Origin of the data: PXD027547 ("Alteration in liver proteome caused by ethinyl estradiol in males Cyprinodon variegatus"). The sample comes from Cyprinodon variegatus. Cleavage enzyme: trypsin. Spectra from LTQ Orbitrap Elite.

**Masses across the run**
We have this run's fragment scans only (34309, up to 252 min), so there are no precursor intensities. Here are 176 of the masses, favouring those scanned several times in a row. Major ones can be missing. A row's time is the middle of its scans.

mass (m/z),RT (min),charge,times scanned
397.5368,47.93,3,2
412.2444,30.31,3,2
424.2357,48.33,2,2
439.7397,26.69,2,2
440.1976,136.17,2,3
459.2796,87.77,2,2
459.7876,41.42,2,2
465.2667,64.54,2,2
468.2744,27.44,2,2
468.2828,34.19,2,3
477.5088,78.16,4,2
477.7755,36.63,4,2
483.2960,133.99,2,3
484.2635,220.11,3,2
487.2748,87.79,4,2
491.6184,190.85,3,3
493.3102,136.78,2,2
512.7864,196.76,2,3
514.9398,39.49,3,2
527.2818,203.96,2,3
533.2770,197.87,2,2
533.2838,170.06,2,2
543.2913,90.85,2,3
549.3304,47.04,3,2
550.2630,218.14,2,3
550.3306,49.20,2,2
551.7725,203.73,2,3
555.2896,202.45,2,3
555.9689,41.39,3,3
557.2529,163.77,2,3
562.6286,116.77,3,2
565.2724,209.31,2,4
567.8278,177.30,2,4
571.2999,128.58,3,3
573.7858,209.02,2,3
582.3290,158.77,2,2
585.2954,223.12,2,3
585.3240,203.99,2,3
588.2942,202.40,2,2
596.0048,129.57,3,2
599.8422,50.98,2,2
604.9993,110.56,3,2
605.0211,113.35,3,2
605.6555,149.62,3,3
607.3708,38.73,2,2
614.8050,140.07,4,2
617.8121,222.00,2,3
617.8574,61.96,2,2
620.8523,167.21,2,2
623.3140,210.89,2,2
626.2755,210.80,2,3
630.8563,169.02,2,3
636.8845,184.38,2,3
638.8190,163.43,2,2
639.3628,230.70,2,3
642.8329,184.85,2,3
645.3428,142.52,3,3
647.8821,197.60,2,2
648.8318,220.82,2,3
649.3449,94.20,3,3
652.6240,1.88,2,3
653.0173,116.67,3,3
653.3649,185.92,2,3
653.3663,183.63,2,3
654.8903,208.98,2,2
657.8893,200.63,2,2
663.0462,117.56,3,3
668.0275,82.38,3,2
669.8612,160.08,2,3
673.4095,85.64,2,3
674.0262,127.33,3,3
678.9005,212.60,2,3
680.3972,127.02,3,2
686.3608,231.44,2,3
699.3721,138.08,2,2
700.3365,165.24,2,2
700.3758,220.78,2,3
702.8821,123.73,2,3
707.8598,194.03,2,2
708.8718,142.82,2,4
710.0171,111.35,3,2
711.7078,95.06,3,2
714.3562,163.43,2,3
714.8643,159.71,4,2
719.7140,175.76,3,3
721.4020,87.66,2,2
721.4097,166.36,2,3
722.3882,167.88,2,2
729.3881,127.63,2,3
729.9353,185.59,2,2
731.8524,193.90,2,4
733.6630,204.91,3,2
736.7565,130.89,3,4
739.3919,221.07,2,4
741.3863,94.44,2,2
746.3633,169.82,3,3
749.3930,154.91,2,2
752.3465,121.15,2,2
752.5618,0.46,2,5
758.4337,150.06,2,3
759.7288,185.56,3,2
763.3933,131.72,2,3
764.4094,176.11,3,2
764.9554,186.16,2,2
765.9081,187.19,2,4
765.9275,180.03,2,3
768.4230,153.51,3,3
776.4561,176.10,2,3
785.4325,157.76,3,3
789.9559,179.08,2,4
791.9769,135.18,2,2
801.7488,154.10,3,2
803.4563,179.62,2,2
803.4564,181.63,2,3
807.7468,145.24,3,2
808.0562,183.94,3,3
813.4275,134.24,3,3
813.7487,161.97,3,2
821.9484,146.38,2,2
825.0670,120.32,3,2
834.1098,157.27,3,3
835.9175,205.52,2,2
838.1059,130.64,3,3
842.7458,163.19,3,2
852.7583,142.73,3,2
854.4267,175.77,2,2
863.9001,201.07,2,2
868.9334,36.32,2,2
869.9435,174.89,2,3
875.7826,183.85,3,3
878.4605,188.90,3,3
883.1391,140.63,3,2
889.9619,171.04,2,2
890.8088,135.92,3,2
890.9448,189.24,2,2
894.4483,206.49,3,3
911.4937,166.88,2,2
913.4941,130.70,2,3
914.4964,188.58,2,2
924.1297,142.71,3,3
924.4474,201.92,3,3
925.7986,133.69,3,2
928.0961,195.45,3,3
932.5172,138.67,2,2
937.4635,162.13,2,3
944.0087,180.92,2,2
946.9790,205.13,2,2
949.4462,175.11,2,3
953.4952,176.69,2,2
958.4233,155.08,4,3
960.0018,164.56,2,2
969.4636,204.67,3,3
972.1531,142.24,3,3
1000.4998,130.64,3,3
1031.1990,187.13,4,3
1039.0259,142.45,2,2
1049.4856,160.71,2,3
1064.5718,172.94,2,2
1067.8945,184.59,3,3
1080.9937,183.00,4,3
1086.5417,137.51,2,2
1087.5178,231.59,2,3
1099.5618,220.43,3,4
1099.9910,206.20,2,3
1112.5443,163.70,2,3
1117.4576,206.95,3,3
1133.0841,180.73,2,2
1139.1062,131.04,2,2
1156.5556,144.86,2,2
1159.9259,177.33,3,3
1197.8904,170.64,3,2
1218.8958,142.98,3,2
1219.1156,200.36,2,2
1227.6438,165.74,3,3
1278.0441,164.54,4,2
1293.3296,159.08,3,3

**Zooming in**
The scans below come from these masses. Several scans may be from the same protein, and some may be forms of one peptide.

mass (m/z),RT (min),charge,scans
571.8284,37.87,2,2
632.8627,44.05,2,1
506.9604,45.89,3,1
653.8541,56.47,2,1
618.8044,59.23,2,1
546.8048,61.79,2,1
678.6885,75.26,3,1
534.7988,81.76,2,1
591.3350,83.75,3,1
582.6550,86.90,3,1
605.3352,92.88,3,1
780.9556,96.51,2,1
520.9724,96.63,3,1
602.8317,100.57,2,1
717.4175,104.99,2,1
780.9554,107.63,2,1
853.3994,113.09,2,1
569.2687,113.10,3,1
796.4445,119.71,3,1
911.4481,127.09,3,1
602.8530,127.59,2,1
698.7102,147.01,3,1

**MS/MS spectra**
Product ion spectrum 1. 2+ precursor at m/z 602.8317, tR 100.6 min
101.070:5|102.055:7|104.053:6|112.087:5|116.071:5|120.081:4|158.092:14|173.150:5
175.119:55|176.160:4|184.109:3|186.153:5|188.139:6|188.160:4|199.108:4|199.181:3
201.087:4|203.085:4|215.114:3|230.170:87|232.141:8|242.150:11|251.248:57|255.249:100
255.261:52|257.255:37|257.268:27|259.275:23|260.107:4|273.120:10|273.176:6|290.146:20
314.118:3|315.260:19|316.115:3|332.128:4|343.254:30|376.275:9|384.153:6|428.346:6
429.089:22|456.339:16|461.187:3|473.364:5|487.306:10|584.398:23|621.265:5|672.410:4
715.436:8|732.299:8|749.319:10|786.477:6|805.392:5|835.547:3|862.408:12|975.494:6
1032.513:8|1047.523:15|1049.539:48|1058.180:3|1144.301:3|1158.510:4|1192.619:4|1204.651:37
Assignment: [TMT6plex]-LIQMAEDR
Match probability: 99%
From: a variant or close relative of RNA helicase (A0A3Q2EBS6)
Ion assignments: 175.119 (y1), 290.146 (y2), 621.265 (y5), 749.319 (y6), 862.408 (y7), 343.254 (b1), 456.339 (b2), 584.398 (b3), 715.436 (b4), 786.477 (b5), 158.092 (y1-NH3), 273.120 (y2-NH3), 732.299 (y6-NH3), 315.260 (a1), 428.346 (a2), 1204.651 (p), 314.118 (int. MAE-H2O), 316.115 (int. AED), 332.128 (int. MAE), 101.070 (imm Q), 102.055 (imm E), 104.053 (imm M), 112.087 (imm R-NH3), 230.170 (intact tag)

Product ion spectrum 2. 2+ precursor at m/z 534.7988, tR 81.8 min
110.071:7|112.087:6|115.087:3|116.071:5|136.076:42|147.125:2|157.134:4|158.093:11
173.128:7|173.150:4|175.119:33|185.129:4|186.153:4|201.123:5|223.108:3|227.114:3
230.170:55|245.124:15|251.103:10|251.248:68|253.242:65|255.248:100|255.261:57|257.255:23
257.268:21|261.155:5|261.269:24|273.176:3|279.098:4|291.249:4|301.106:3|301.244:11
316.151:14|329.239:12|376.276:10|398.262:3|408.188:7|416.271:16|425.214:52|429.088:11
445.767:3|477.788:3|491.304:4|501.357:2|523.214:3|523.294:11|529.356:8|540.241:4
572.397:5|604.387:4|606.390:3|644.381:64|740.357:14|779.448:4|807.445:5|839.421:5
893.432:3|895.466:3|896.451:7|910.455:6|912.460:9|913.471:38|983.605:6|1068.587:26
Assignment: [TMT6plex]-VSLDYSR
Match probability: 99%
From: Purine nucleoside phosphorylase (A0A3Q2G5L4)
Ion assignments: 175.119 (y1), 425.214 (y3), 540.241 (y4), 740.357 (y6), 329.239 (b1), 416.271 (b2), 529.356 (b3), 644.381 (b4), 807.445 (b5), 158.093 (y1-NH3), 245.124 (y2-NH3), 408.188 (y3-NH3), 523.214 (y4-NH3), 398.262 (b2-H2O), 301.244 (a1), 501.357 (a3), 779.448 (a5), 1068.587 (p), 316.151 (int. SLD), 112.087 (imm R-NH3), 136.076 (imm Y), 230.170 (intact tag)

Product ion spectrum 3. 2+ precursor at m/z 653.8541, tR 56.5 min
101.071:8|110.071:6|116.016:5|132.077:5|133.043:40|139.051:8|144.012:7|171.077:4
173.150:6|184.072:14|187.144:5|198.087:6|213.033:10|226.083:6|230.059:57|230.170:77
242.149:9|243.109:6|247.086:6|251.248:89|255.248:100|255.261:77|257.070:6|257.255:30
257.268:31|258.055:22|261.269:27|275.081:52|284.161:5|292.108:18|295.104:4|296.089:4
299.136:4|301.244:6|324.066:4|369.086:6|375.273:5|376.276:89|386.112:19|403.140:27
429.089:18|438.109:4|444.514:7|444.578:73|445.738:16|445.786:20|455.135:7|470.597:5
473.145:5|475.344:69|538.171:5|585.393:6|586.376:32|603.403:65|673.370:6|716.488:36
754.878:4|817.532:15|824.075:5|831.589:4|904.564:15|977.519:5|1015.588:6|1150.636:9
Assignment: C[Carbamidomethyl]NQSTLQVK[TMT6plex]
Match probability: 99%
From: Adenylyl cyclase-associated protein (A0A3Q2D8C3)
Ion assignments: 376.276 (y1), 475.344 (y2), 603.403 (y3), 716.488 (y4), 817.532 (y5), 904.564 (y6), 275.081 (b2), 403.140 (b3), 585.393 (y3-H2O), 586.376 (y3-NH3), 257.070 (b2-H2O), 258.055 (b2-NH3), 386.112 (b3-NH3), 473.145 (b4-NH3), 133.043 (a1), 247.086 (a2), 101.071 (imm Q), 230.170 (intact tag)

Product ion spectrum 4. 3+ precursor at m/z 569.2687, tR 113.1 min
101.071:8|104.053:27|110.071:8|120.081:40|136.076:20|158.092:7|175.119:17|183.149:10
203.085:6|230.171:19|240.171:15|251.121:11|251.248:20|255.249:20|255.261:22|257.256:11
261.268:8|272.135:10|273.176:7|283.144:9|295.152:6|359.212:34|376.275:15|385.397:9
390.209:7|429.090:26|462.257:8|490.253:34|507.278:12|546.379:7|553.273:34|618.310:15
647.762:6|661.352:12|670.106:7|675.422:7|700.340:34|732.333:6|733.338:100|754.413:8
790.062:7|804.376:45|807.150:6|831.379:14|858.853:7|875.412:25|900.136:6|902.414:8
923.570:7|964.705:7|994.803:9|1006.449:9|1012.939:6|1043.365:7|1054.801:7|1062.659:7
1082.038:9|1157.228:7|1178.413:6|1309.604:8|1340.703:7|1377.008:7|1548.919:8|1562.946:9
Assignment: [TMT6plex]-EMQDAAMFYTNR
Match probability: 99%
From: Adenylyl cyclase-associated protein (A0A3Q2D8C3)
Ion assignments: 175.119 (y1), 390.209 (y3), 553.273 (y4), 700.340 (y5), 831.379 (y6), 902.414 (y7), 359.212 (b1), 490.253 (b2), 618.310 (b3), 733.338 (b4), 804.376 (b5), 875.412 (b6), 1006.449 (b7), 158.092 (y1-NH3), 272.135 (y2-NH3), 462.257 (a2), 203.085 (int. AM), 101.071 (imm Q), 104.053 (imm M), 120.081 (imm F), 136.076 (imm Y), 230.171 (intact tag)

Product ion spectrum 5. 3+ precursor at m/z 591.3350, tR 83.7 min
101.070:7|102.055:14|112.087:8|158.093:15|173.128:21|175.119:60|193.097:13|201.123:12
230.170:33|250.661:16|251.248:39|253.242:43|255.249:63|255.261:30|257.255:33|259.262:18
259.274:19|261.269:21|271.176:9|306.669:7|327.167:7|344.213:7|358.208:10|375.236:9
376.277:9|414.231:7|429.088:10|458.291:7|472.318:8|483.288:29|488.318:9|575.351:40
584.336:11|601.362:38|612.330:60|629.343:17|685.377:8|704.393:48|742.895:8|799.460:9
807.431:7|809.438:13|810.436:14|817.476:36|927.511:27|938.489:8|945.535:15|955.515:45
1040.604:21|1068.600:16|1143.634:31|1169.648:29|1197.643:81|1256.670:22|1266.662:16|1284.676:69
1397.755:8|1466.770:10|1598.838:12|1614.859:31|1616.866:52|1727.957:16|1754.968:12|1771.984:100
Assignment: [TMT6plex]-NREPTQLESLSIR
Match probability: 99%
From: Small nuclear ribonucleoprotein Sm D1 (A0A3Q2DGE6)
Ion assignments: 175.119 (y1), 375.236 (y3), 488.318 (y4), 575.351 (y5), 704.393 (y6), 817.476 (y7), 945.535 (y8), 1143.634 (y10), 344.213 (b1), 250.661 (b2++), 414.231 (b5++), 955.515 (b6), 1068.600 (b7), 1197.643 (b8), 1284.676 (b9), 1397.755 (b10), 742.895 (b11++), 158.093 (y1-NH3), 271.176 (y2-NH3), 358.208 (y3-NH3), 799.460 (y7-H2O), 483.288 (b2-NH3), 612.330 (b3-NH3), 306.669 (b3-NH3++), 809.438 (b5-H2O), 810.436 (b5-NH3), 938.489 (b6-NH3), 1266.662 (b9-H2O), 1466.770 (b11-H2O), 472.318 (a2), 601.362 (a3), 1040.604 (a7), 1169.648 (a8), 1771.984 (p), 173.128 (int. SL-CO), 201.123 (int. SL), 327.167 (int. PTQ), 101.070 (imm Q), 102.055 (imm E), 112.087 (imm R-NH3), 230.170 (intact tag)

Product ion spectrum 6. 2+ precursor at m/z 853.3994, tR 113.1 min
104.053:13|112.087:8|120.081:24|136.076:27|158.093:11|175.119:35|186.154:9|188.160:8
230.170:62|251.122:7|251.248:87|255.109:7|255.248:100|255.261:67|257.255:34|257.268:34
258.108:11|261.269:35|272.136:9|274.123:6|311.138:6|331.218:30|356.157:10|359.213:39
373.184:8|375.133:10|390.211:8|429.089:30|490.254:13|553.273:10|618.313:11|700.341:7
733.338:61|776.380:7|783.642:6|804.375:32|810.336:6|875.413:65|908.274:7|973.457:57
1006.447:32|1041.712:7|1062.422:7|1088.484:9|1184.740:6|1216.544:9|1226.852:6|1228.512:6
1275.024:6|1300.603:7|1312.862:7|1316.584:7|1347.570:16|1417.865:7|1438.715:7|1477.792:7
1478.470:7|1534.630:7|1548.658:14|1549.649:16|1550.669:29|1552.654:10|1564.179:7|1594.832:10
The same neutral mass as scan 4, at another charge and at about the same time. The peaks in common include that scan's b4, b5, b6, b7, y1, y3, y4 and y5.
Assignment: [TMT6plex]-EMQDAAMFYTNR
Match probability: 99%
From: Adenylyl cyclase-associated protein (A0A3Q2D8C3)
Ion assignments: 175.119 (y1), 390.211 (y3), 553.273 (y4), 700.341 (y5), 973.457 (y8), 1088.484 (y9), 1216.544 (y10), 359.213 (b1), 490.254 (b2), 618.313 (b3), 733.338 (b4), 804.375 (b5), 875.413 (b6), 1006.447 (b7), 1316.584 (b9), 158.093 (y1-NH3), 272.136 (y2-NH3), 373.184 (y3-NH3), 331.218 (a1), 776.380 (a5), 258.108 (int. DAA), 274.123 (int. AAM), 311.138 (int. FY), 375.133 (int. MQD), 104.053 (imm M), 112.087 (imm R-NH3), 120.081 (imm F), 136.076 (imm Y), 230.170 (intact tag)

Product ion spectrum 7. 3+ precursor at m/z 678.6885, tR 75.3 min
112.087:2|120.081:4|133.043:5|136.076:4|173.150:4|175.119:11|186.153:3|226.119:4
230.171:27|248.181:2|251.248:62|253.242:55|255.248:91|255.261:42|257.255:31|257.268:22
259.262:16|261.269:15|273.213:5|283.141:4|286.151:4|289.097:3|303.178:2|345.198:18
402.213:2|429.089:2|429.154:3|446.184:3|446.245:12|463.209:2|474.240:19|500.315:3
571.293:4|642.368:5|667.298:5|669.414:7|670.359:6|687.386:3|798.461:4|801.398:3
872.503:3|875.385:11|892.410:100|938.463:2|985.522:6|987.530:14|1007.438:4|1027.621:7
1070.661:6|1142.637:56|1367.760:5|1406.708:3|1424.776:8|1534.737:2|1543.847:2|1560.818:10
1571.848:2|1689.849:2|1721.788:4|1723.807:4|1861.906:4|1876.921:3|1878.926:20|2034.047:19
Assignment: [TMT6plex]-DEPVK[TMT6plex]DPQGFC[Carbamidomethyl]QR
Match probability: 99%
From: long-chain-fatty-acid--CoA ligase (A0A3Q2E6S1)
Ion assignments: 175.119 (y1), 303.178 (y2), 463.209 (y3), 667.298 (y5), 892.410 (y7), 1007.438 (y8), 1560.818 (y11), 1689.849 (y12), 345.198 (b1), 474.240 (b2), 571.293 (b3), 670.359 (b4), 1027.621 (b5), 1142.637 (b6), 1367.760 (b8), 1424.776 (b9), 1571.848 (b10), 286.151 (y2-NH3), 446.184 (y3-NH3), 875.385 (y7-NH3), 446.245 (a2), 642.368 (a4), 1543.847 (a10), 2034.047 (p), 283.141 (int. PQG), 669.414 (int. PVK[TMT6plex]D), 112.087 (imm R-NH3), 120.081 (imm F), 133.043 (imm C(cam)), 230.171 (intact tag)

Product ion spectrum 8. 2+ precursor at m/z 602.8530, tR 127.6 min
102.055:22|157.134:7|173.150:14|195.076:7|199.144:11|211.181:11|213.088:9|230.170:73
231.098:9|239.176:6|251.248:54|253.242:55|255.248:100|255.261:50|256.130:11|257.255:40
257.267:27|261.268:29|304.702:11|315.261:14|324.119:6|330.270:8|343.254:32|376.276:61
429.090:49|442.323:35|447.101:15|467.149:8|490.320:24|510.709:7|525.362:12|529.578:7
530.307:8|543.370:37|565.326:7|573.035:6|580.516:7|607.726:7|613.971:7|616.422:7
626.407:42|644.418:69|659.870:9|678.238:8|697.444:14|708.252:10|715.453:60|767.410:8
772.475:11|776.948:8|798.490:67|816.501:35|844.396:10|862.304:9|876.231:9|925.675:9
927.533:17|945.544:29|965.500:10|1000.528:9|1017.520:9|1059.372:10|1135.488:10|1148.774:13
Assignment: [TMT6plex]-LVTTATEIAG
Match probability: 99%
From: Adenylyl cyclase-associated protein (A0A3Q2D8C3)
Ion assignments: 343.254 (b1), 442.323 (b2), 543.370 (b3), 644.418 (b4), 715.453 (b5), 816.501 (b6), 945.544 (b7), 525.362 (b3-H2O), 626.407 (b4-H2O), 697.444 (b5-H2O), 798.490 (b6-H2O), 927.533 (b7-H2O), 315.261 (a1), 616.422 (a4), 102.055 (imm E), 230.170 (intact tag)

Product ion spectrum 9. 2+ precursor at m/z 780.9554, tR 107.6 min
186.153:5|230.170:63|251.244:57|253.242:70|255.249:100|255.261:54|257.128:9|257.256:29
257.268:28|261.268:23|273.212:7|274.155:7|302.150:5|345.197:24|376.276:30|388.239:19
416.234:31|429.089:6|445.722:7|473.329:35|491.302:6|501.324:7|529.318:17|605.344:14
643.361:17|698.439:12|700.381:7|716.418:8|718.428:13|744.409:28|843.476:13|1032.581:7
Assignment: [TMT6plex]-DAINTVINDK[TMT6plex]
Match probability: 99%
From: UDP-glucuronosyltransferase (A0A3Q2E862)
Ion assignments: 376.276 (y1), 491.302 (y2), 605.344 (y3), 718.428 (y4), 1032.581 (y7), 345.197 (b1), 416.234 (b2), 529.318 (b3), 643.361 (b4), 744.409 (b5), 843.476 (b6), 388.239 (a2), 501.324 (a3), 716.418 (a5), 230.170 (intact tag)

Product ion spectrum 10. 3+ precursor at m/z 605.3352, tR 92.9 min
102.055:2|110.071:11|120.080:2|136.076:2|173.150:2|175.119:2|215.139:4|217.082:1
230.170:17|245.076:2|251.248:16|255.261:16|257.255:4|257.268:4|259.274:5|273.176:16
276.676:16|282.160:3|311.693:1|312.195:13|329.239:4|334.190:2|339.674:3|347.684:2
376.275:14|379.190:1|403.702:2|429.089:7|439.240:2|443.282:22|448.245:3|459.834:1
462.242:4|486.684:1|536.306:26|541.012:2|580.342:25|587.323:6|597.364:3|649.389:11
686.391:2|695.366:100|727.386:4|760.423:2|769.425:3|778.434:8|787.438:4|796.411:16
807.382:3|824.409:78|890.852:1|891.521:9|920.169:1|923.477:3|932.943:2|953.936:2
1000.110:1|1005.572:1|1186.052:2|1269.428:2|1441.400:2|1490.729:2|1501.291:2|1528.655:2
Assignment: [TMT6plex]-VNHDEVLEIC[Carbamidomethyl]K[TMT6plex]
Match probability: 99%
From: Purine nucleoside phosphorylase (A0A3Q2G5L4)
Ion assignments: 376.275 (y1), 536.306 (y2), 649.389 (y3), 778.434 (y4), 891.521 (y5), 329.239 (b1), 443.282 (b2), 580.342 (b3), 695.366 (b4), 824.409 (b5), 923.477 (b6), 462.242 (b6++), 760.423 (y4-H2O), 282.160 (b3-NH3++), 339.674 (b4-NH3++), 807.382 (b5-NH3), 403.702 (b5-H2O++), 796.411 (a5), 217.082 (int. DE-CO), 245.076 (int. DE), 102.055 (imm E), 110.071 (imm H), 230.170 (intact tag)

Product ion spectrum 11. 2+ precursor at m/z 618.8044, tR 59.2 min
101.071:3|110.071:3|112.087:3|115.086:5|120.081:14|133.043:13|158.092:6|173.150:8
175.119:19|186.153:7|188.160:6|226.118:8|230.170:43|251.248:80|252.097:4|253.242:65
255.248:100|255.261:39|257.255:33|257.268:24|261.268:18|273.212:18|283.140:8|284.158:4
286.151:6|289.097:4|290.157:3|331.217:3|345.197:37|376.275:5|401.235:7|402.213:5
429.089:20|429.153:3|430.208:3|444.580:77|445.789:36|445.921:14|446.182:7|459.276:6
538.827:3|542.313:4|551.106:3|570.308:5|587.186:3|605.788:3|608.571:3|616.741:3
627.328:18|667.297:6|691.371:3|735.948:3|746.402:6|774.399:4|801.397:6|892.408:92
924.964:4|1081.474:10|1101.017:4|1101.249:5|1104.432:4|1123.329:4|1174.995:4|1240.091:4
Compared with scan 7, the neutral mass is about 797.45 Da lighter. Shared peaks include that scan's b1, y1, y5 and y7. Shifted by that mass: that scan's b8 to 570.308 (b3 here), b9 to 627.328 (b4 here), b10 to 774.399 (b5 here).
Assignment: [TMT6plex]-DPQGFC[Carbamidomethyl]QR
Match probability: 55%
From: long-chain-fatty-acid--CoA ligase (A0A3Q2E6S1), if the peptide is right
Ion assignments: 175.119 (y1), 667.297 (y5), 892.408 (y7), 345.197 (b1), 570.308 (b3), 627.328 (b4), 774.399 (b5), 158.092 (y1-NH3), 286.151 (y2-NH3), 446.182 (y3-NH3), 542.313 (a3), 746.402 (a5), 283.140 (int. PQG), 430.208 (int. PQGF), 101.071 (imm Q), 112.087 (imm R-NH3), 120.081 (imm F), 133.043 (imm C(cam)), 230.170 (intact tag)

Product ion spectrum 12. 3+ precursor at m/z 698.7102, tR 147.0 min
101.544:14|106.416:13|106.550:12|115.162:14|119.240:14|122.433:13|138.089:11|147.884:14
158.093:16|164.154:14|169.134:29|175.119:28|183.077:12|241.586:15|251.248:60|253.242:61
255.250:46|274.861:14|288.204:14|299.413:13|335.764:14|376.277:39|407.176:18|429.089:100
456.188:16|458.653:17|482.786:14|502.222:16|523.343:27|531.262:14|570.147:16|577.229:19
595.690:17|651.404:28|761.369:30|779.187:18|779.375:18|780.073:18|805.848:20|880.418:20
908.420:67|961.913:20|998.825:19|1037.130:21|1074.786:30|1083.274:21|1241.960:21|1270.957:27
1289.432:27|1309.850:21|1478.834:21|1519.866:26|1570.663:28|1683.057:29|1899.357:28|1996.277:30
Assignment: [TMT6plex]-DGEFTEIPVPEQFK[TMT6plex]
Match probability: 90%
From: Adenylyl cyclase-associated protein (A0A3Q2D8C3)
Ion assignments: 376.277 (y1), 523.343 (y2), 651.404 (y3), 531.262 (b3), 779.375 (b5), 908.420 (b6), 761.369 (b5-H2O)

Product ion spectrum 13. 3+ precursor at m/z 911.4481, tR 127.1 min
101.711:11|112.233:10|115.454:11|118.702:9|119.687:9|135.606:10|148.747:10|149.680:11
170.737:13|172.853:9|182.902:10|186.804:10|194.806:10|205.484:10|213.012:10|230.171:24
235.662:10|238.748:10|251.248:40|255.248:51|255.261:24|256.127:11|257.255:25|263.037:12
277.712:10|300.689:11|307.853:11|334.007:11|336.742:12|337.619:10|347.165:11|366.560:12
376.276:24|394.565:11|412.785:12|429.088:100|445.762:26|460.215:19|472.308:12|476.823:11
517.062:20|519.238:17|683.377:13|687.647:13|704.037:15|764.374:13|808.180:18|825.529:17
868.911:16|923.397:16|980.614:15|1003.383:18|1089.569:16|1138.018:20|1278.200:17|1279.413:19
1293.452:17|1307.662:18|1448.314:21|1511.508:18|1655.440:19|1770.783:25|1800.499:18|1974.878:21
Assignment: no reliable match

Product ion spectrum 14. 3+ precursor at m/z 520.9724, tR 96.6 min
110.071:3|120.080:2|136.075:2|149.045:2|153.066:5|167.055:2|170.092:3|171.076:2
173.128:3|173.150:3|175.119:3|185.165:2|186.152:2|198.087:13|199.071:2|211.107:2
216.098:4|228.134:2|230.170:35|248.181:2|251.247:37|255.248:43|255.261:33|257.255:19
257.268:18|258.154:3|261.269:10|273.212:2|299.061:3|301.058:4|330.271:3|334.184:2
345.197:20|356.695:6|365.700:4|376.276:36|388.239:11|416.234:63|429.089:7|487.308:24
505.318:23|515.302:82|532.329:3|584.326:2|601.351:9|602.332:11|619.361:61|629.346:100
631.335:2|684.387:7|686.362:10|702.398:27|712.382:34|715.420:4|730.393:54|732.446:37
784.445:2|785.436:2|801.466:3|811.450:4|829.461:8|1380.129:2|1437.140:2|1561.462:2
Assignment: [TMT6plex]-DAVNTVINEK[TMT6plex]
Match probability: 99%
From: a variant or close relative of UDP-glucuronosyltransferase (A0A3Q2E862)
Ion assignments: 376.276 (y1), 505.318 (y2), 619.361 (y3), 732.446 (y4), 345.197 (b1), 416.234 (b2), 515.302 (b3), 629.346 (b4), 730.393 (b5), 829.461 (b6), 601.351 (y3-H2O), 602.332 (y3-NH3), 715.420 (y4-NH3), 712.382 (b5-H2O), 811.450 (b6-H2O), 388.239 (a2), 487.308 (a3), 702.398 (a5), 801.466 (a6), 198.087 (int. NT-H2O), 216.098 (int. NT), 228.134 (int. IN), 230.170 (intact tag)

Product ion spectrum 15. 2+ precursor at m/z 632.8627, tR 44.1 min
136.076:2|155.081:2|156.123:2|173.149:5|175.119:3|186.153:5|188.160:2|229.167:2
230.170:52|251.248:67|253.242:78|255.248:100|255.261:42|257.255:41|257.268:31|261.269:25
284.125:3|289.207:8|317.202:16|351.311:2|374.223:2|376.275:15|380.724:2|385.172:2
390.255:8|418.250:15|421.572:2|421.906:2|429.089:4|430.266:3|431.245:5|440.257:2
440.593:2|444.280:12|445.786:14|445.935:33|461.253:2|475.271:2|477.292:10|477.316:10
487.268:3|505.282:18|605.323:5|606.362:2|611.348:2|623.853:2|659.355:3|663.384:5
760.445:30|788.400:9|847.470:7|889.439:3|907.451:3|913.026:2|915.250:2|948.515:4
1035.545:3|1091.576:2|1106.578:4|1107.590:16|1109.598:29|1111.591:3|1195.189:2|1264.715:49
Assignment: [TMT6plex]-STSPGETK[TMT6plex]
Match probability: 99%
From: Armadillo repeat-containing protein 1 (A0A3Q2G0Y7)
Ion assignments: 376.275 (y1), 477.316 (y2), 606.362 (y3), 663.384 (y4), 760.445 (y5), 380.724 (y5++), 847.470 (y6), 948.515 (y7), 317.202 (b1), 418.250 (b2), 505.282 (b3), 659.355 (b5), 788.400 (b6), 889.439 (b7), 487.268 (b3-H2O), 289.207 (a1), 390.255 (a2), 477.292 (a3), 623.853 (p-H2O++), 1264.715 (p), 284.125 (int. PGE), 385.172 (int. PGET), 230.170 (intact tag)

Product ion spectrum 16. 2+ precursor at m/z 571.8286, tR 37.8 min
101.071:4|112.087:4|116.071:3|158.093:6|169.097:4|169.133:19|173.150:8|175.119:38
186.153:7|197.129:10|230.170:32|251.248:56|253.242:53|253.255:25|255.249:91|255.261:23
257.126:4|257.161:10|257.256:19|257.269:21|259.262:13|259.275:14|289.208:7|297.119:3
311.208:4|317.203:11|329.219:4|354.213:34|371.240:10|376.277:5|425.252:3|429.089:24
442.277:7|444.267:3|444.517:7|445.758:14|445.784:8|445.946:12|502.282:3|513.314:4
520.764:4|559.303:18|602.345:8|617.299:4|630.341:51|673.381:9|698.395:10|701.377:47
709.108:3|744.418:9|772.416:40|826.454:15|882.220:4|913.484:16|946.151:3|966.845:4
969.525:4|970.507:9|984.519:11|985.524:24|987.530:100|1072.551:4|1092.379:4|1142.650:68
Assignment: [TMT6plex]-SQGGAAAPVR
Match probability: 99%
From: Adenylyl cyclase-associated protein (A0A3Q2D8C3)
Ion assignments: 175.119 (y1), 371.240 (y3), 442.277 (y4), 513.314 (y5), 257.161 (y5++), 698.395 (y8), 826.454 (y9), 317.203 (b1), 502.282 (b3), 559.303 (b4), 630.341 (b5), 701.377 (b6), 772.416 (b7), 158.093 (y1-NH3), 354.213 (y3-NH3), 425.252 (y4-NH3), 289.208 (a1), 602.345 (a5), 673.381 (a6), 744.418 (a7), 1142.650 (p), 257.126 (int. GGAA), 101.071 (imm Q), 112.087 (imm R-NH3), 230.170 (intact tag)

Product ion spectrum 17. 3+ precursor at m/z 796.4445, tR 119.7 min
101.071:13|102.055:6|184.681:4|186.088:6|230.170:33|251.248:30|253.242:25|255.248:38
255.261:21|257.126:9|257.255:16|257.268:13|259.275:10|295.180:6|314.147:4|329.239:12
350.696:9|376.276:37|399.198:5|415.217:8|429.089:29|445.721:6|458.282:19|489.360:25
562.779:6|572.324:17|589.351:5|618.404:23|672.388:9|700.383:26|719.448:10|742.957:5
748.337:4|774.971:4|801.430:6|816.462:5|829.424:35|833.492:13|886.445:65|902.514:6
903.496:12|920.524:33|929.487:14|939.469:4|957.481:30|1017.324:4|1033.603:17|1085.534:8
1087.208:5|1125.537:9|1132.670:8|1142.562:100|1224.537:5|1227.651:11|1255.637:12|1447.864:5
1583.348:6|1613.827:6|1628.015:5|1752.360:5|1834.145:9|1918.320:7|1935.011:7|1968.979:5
Assignment: [TMT6plex]-VENQEGAQGLVISNTELK[TMT6plex]
Match probability: 99%
From: Adenylyl cyclase-associated protein (A0A3Q2D8C3)
Ion assignments: 376.276 (y1), 489.360 (y2), 618.404 (y3), 719.448 (y4), 833.492 (y5), 920.524 (y6), 1033.603 (y7), 1132.670 (y8), 329.239 (b1), 458.282 (b2), 572.324 (b3), 700.383 (b4), 829.424 (b5), 886.445 (b6), 957.481 (b7), 1085.534 (b8), 1142.562 (b9), 1255.637 (b10), 816.462 (y5-NH3), 902.514 (y6-H2O), 903.496 (y6-NH3), 939.469 (b7-H2O), 1125.537 (b9-NH3), 672.388 (a4), 801.430 (a5), 929.487 (a7), 1227.651 (a10), 186.088 (int. QG), 257.126 (int. GAQ), 314.147 (int. GAQG), 101.071 (imm Q), 102.055 (imm E), 230.170 (intact tag)

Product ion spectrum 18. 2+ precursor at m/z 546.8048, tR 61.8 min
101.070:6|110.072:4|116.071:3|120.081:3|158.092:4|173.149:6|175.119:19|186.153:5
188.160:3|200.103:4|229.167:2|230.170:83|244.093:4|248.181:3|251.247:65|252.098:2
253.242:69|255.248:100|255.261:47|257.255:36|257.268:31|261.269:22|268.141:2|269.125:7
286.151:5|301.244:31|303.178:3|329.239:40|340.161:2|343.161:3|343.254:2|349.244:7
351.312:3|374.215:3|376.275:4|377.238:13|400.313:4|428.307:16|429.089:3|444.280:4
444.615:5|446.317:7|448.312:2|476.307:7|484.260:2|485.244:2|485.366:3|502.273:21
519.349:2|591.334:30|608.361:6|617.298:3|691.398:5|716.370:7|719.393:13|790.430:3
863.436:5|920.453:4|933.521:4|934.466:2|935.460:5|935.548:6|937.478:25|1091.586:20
Assignment: [TMT6plex]-FVDQAQR
Match probability: 99%
From: long-chain-fatty-acid--CoA ligase (A0A3Q2E6S1)
Ion assignments: 175.119 (y1), 303.178 (y2), 374.215 (y3), 502.273 (y4), 617.298 (y5), 716.370 (y6), 377.238 (b1), 476.307 (b2), 591.334 (b3), 719.393 (b4), 790.430 (b5), 158.092 (y1-NH3), 286.151 (y2-NH3), 484.260 (y4-H2O), 485.244 (y4-NH3), 349.244 (a1), 448.312 (a2), 691.398 (a4), 101.070 (imm Q), 120.081 (imm F), 230.170 (intact tag)

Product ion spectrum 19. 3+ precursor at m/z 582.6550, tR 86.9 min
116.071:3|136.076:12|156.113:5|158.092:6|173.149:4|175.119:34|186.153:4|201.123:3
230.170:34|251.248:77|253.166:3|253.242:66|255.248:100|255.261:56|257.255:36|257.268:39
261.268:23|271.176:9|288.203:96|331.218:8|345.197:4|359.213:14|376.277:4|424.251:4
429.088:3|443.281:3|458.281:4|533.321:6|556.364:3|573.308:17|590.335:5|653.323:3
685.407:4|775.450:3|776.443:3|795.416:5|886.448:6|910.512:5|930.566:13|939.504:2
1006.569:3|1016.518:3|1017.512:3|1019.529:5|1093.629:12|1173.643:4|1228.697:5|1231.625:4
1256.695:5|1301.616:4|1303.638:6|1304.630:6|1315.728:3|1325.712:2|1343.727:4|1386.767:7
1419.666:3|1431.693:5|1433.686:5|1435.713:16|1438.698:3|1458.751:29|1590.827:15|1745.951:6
Assignment: [TMT6plex]-EVDK[TMT6plex]YYSDIR
Match probability: 99%
From: UDP-glucuronosyltransferase (A0A3Q2E862)
Ion assignments: 175.119 (y1), 288.203 (y2), 653.323 (y5), 1173.643 (y7), 359.213 (b1), 458.281 (b2), 573.308 (b3), 930.566 (b4), 1093.629 (b5), 1256.695 (b6), 1343.727 (b7), 1458.751 (b8), 158.092 (y1-NH3), 271.176 (y2-NH3), 1325.712 (b7-H2O), 331.218 (a1), 1228.697 (a6), 1315.728 (a7), 1745.951 (p), 136.076 (imm Y), 230.170 (intact tag)

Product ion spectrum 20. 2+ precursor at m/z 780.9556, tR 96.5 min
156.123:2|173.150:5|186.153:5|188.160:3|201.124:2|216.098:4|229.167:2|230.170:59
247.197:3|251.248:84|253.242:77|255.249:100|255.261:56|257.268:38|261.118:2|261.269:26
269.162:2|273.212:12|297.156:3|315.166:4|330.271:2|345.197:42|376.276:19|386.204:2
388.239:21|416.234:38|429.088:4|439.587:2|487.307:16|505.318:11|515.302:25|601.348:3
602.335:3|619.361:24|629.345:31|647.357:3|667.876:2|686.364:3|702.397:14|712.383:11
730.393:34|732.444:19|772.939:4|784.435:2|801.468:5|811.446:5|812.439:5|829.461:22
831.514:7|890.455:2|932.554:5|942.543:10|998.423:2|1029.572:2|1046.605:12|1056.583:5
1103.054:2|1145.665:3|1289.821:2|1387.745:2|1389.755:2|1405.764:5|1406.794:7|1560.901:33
The same neutral mass as scan 14, in a different charge state and at about the same time. The peaks in common include that scan's b3, b4, b5, b6, y1, y2, y3 and y4.
Assignment: [TMT6plex]-DAVNTVINEK[TMT6plex]
Match probability: 99%
From: a variant or close relative of UDP-glucuronosyltransferase (A0A3Q2E862)
Ion assignments: 376.276 (y1), 505.318 (y2), 619.361 (y3), 732.444 (y4), 831.514 (y5), 932.554 (y6), 1046.605 (y7), 1145.665 (y8), 345.197 (b1), 416.234 (b2), 515.302 (b3), 629.345 (b4), 730.393 (b5), 829.461 (b6), 942.543 (b7), 1056.583 (b8), 601.348 (y3-H2O), 602.335 (y3-NH3), 1029.572 (y7-NH3), 712.383 (b5-H2O), 811.446 (b6-H2O), 812.439 (b6-NH3), 388.239 (a2), 487.307 (a3), 702.397 (a5), 801.468 (a6), 1560.901 (p), 297.156 (int. VNT-H2O), 315.166 (int. VNT), 386.204 (int. AVNT), 230.170 (intact tag)

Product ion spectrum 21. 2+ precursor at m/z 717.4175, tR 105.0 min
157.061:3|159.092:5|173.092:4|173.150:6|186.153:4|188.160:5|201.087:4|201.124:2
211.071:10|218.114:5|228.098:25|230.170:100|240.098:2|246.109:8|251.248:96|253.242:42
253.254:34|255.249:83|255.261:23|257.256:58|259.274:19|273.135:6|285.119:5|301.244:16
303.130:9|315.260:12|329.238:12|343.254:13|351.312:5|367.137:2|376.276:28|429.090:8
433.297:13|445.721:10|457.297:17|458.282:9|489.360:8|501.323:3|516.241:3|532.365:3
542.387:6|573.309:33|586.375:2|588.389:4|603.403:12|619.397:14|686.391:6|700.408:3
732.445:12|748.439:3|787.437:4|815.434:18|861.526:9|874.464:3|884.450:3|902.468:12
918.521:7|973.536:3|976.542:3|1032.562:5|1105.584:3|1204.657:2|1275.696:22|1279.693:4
Assignment: [TMT6plex]-VEDLESVGK[TMT6plex]
Match probability: 99%
From: Dermcidin (DCD, P81605, Homo sapiens), a common contaminant
Ion assignments: 376.276 (y1), 433.297 (y2), 532.365 (y3), 619.397 (y4), 748.439 (y5), 861.526 (y6), 976.542 (y7), 1105.584 (y8), 329.238 (b1), 458.282 (b2), 573.309 (b3), 686.391 (b4), 815.434 (b5), 902.468 (b6), 884.450 (b6-H2O), 301.244 (a1), 787.437 (a5), 230.170 (intact tag)

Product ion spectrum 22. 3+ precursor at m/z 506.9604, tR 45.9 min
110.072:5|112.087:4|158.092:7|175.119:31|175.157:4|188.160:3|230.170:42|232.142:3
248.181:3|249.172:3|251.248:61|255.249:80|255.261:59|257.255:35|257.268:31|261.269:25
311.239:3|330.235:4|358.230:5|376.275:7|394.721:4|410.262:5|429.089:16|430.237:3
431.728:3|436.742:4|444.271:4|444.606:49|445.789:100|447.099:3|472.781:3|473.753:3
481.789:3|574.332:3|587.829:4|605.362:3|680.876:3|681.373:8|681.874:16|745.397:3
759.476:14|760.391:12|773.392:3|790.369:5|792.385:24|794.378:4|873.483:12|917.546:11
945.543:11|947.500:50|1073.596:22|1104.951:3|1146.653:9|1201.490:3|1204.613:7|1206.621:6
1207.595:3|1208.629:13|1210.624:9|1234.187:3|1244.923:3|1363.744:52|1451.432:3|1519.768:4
Assignment: [TMT6plex]-GK[TMT6plex]DGEQTIGR
Match probability: 90%
From: Phospholipid scramblase (A0A3Q2CKJ1)
Ion assignments: 175.119 (y1), 232.142 (y2), 574.332 (y5), 760.391 (y7), 759.476 (b3), 945.543 (b5), 1073.596 (b6), 587.829 (b7++), 158.092 (y1-NH3), 917.546 (a5), 112.087 (imm R-NH3), 230.170 (intact tag)

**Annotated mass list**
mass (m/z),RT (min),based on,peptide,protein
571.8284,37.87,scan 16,[TMT6plex]-SQGGAAAPVR,Adenylyl cyclase-associated protein (A0A3Q2D8C3)
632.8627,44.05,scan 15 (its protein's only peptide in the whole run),[TMT6plex]-STSPGETK[TMT6plex],Armadillo repeat-containing protein 1 (A0A3Q2G0Y7) (rests on one peptide)
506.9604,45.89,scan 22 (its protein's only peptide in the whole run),[TMT6plex]-GK[TMT6plex]DGEQTIGR,Phospholipid scramblase (A0A3Q2CKJ1) (rests on one peptide)
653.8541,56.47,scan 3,C[Carbamidomethyl]NQSTLQVK[TMT6plex],Adenylyl cyclase-associated protein (A0A3Q2D8C3)
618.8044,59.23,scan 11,[TMT6plex]-DPQGFC[Carbamidomethyl]QR (uncertain),"long-chain-fatty-acid--CoA ligase (A0A3Q2E6S1), if the peptide is right"
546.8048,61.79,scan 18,[TMT6plex]-FVDQAQR,long-chain-fatty-acid--CoA ligase (A0A3Q2E6S1)
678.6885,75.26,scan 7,[TMT6plex]-DEPVK[TMT6plex]DPQGFC[Carbamidomethyl]QR,long-chain-fatty-acid--CoA ligase (A0A3Q2E6S1)
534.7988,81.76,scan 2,[TMT6plex]-VSLDYSR,Purine nucleoside phosphorylase (A0A3Q2G5L4)
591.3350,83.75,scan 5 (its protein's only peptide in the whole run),[TMT6plex]-NREPTQLESLSIR,Small nuclear ribonucleoprotein Sm D1 (A0A3Q2DGE6) (rests on one peptide)
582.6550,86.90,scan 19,[TMT6plex]-EVDK[TMT6plex]YYSDIR,UDP-glucuronosyltransferase (A0A3Q2E862)
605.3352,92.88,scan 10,[TMT6plex]-VNHDEVLEIC[Carbamidomethyl]K[TMT6plex],Purine nucleoside phosphorylase (A0A3Q2G5L4)
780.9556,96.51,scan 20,[TMT6plex]-DAVNTVINEK[TMT6plex],a variant or close relative of UDP-glucuronosyltransferase (A0A3Q2E862)
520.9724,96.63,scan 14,[TMT6plex]-DAVNTVINEK[TMT6plex],a variant or close relative of UDP-glucuronosyltransferase (A0A3Q2E862)
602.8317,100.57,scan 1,[TMT6plex]-LIQMAEDR,a variant or close relative of RNA helicase (A0A3Q2EBS6)
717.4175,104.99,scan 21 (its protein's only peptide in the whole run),[TMT6plex]-VEDLESVGK[TMT6plex],"DCD of Homo sapiens, a contaminant (rests on one peptide)"
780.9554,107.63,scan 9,[TMT6plex]-DAINTVINDK[TMT6plex],UDP-glucuronosyltransferase (A0A3Q2E862)
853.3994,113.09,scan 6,[TMT6plex]-EMQDAAMFYTNR,Adenylyl cyclase-associated protein (A0A3Q2D8C3)
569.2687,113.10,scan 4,[TMT6plex]-EMQDAAMFYTNR,Adenylyl cyclase-associated protein (A0A3Q2D8C3)
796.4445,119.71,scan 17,[TMT6plex]-VENQEGAQGLVISNTELK[TMT6plex],Adenylyl cyclase-associated protein (A0A3Q2D8C3)
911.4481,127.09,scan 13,unknown,-
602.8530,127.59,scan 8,[TMT6plex]-LVTTATEIAG,Adenylyl cyclase-associated protein (A0A3Q2D8C3)
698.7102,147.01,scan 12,[TMT6plex]-DGEFTEIPVPEQFK[TMT6plex],Adenylyl cyclase-associated protein (A0A3Q2D8C3)

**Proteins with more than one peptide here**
- Scans 2 and 10: 2 peptides of Purine nucleoside phosphorylase (A0A3Q2G5L4). These scans cover residues 250-256 and 260-270 of its 294 residues.
- Scans 3, 4, 6, 8, 12, 16 and 17: 6 peptides of Adenylyl cyclase-associated protein (A0A3Q2D8C3). These scans cover residues 153-164, 287-296, 332-349, 357-365, 446-459 and 467-476 of its 476 residues.
- Scans 7 and 18: 2 peptides of long-chain-fatty-acid--CoA ligase (A0A3Q2E6S1). These scans cover residues 68-74 and 415-427 of its 631 residues. Scan 11 may belong here too.
- Scans 9, 14, 19 and 20: 3 peptides of UDP-glucuronosyltransferase (A0A3Q2E862) or of its close relatives.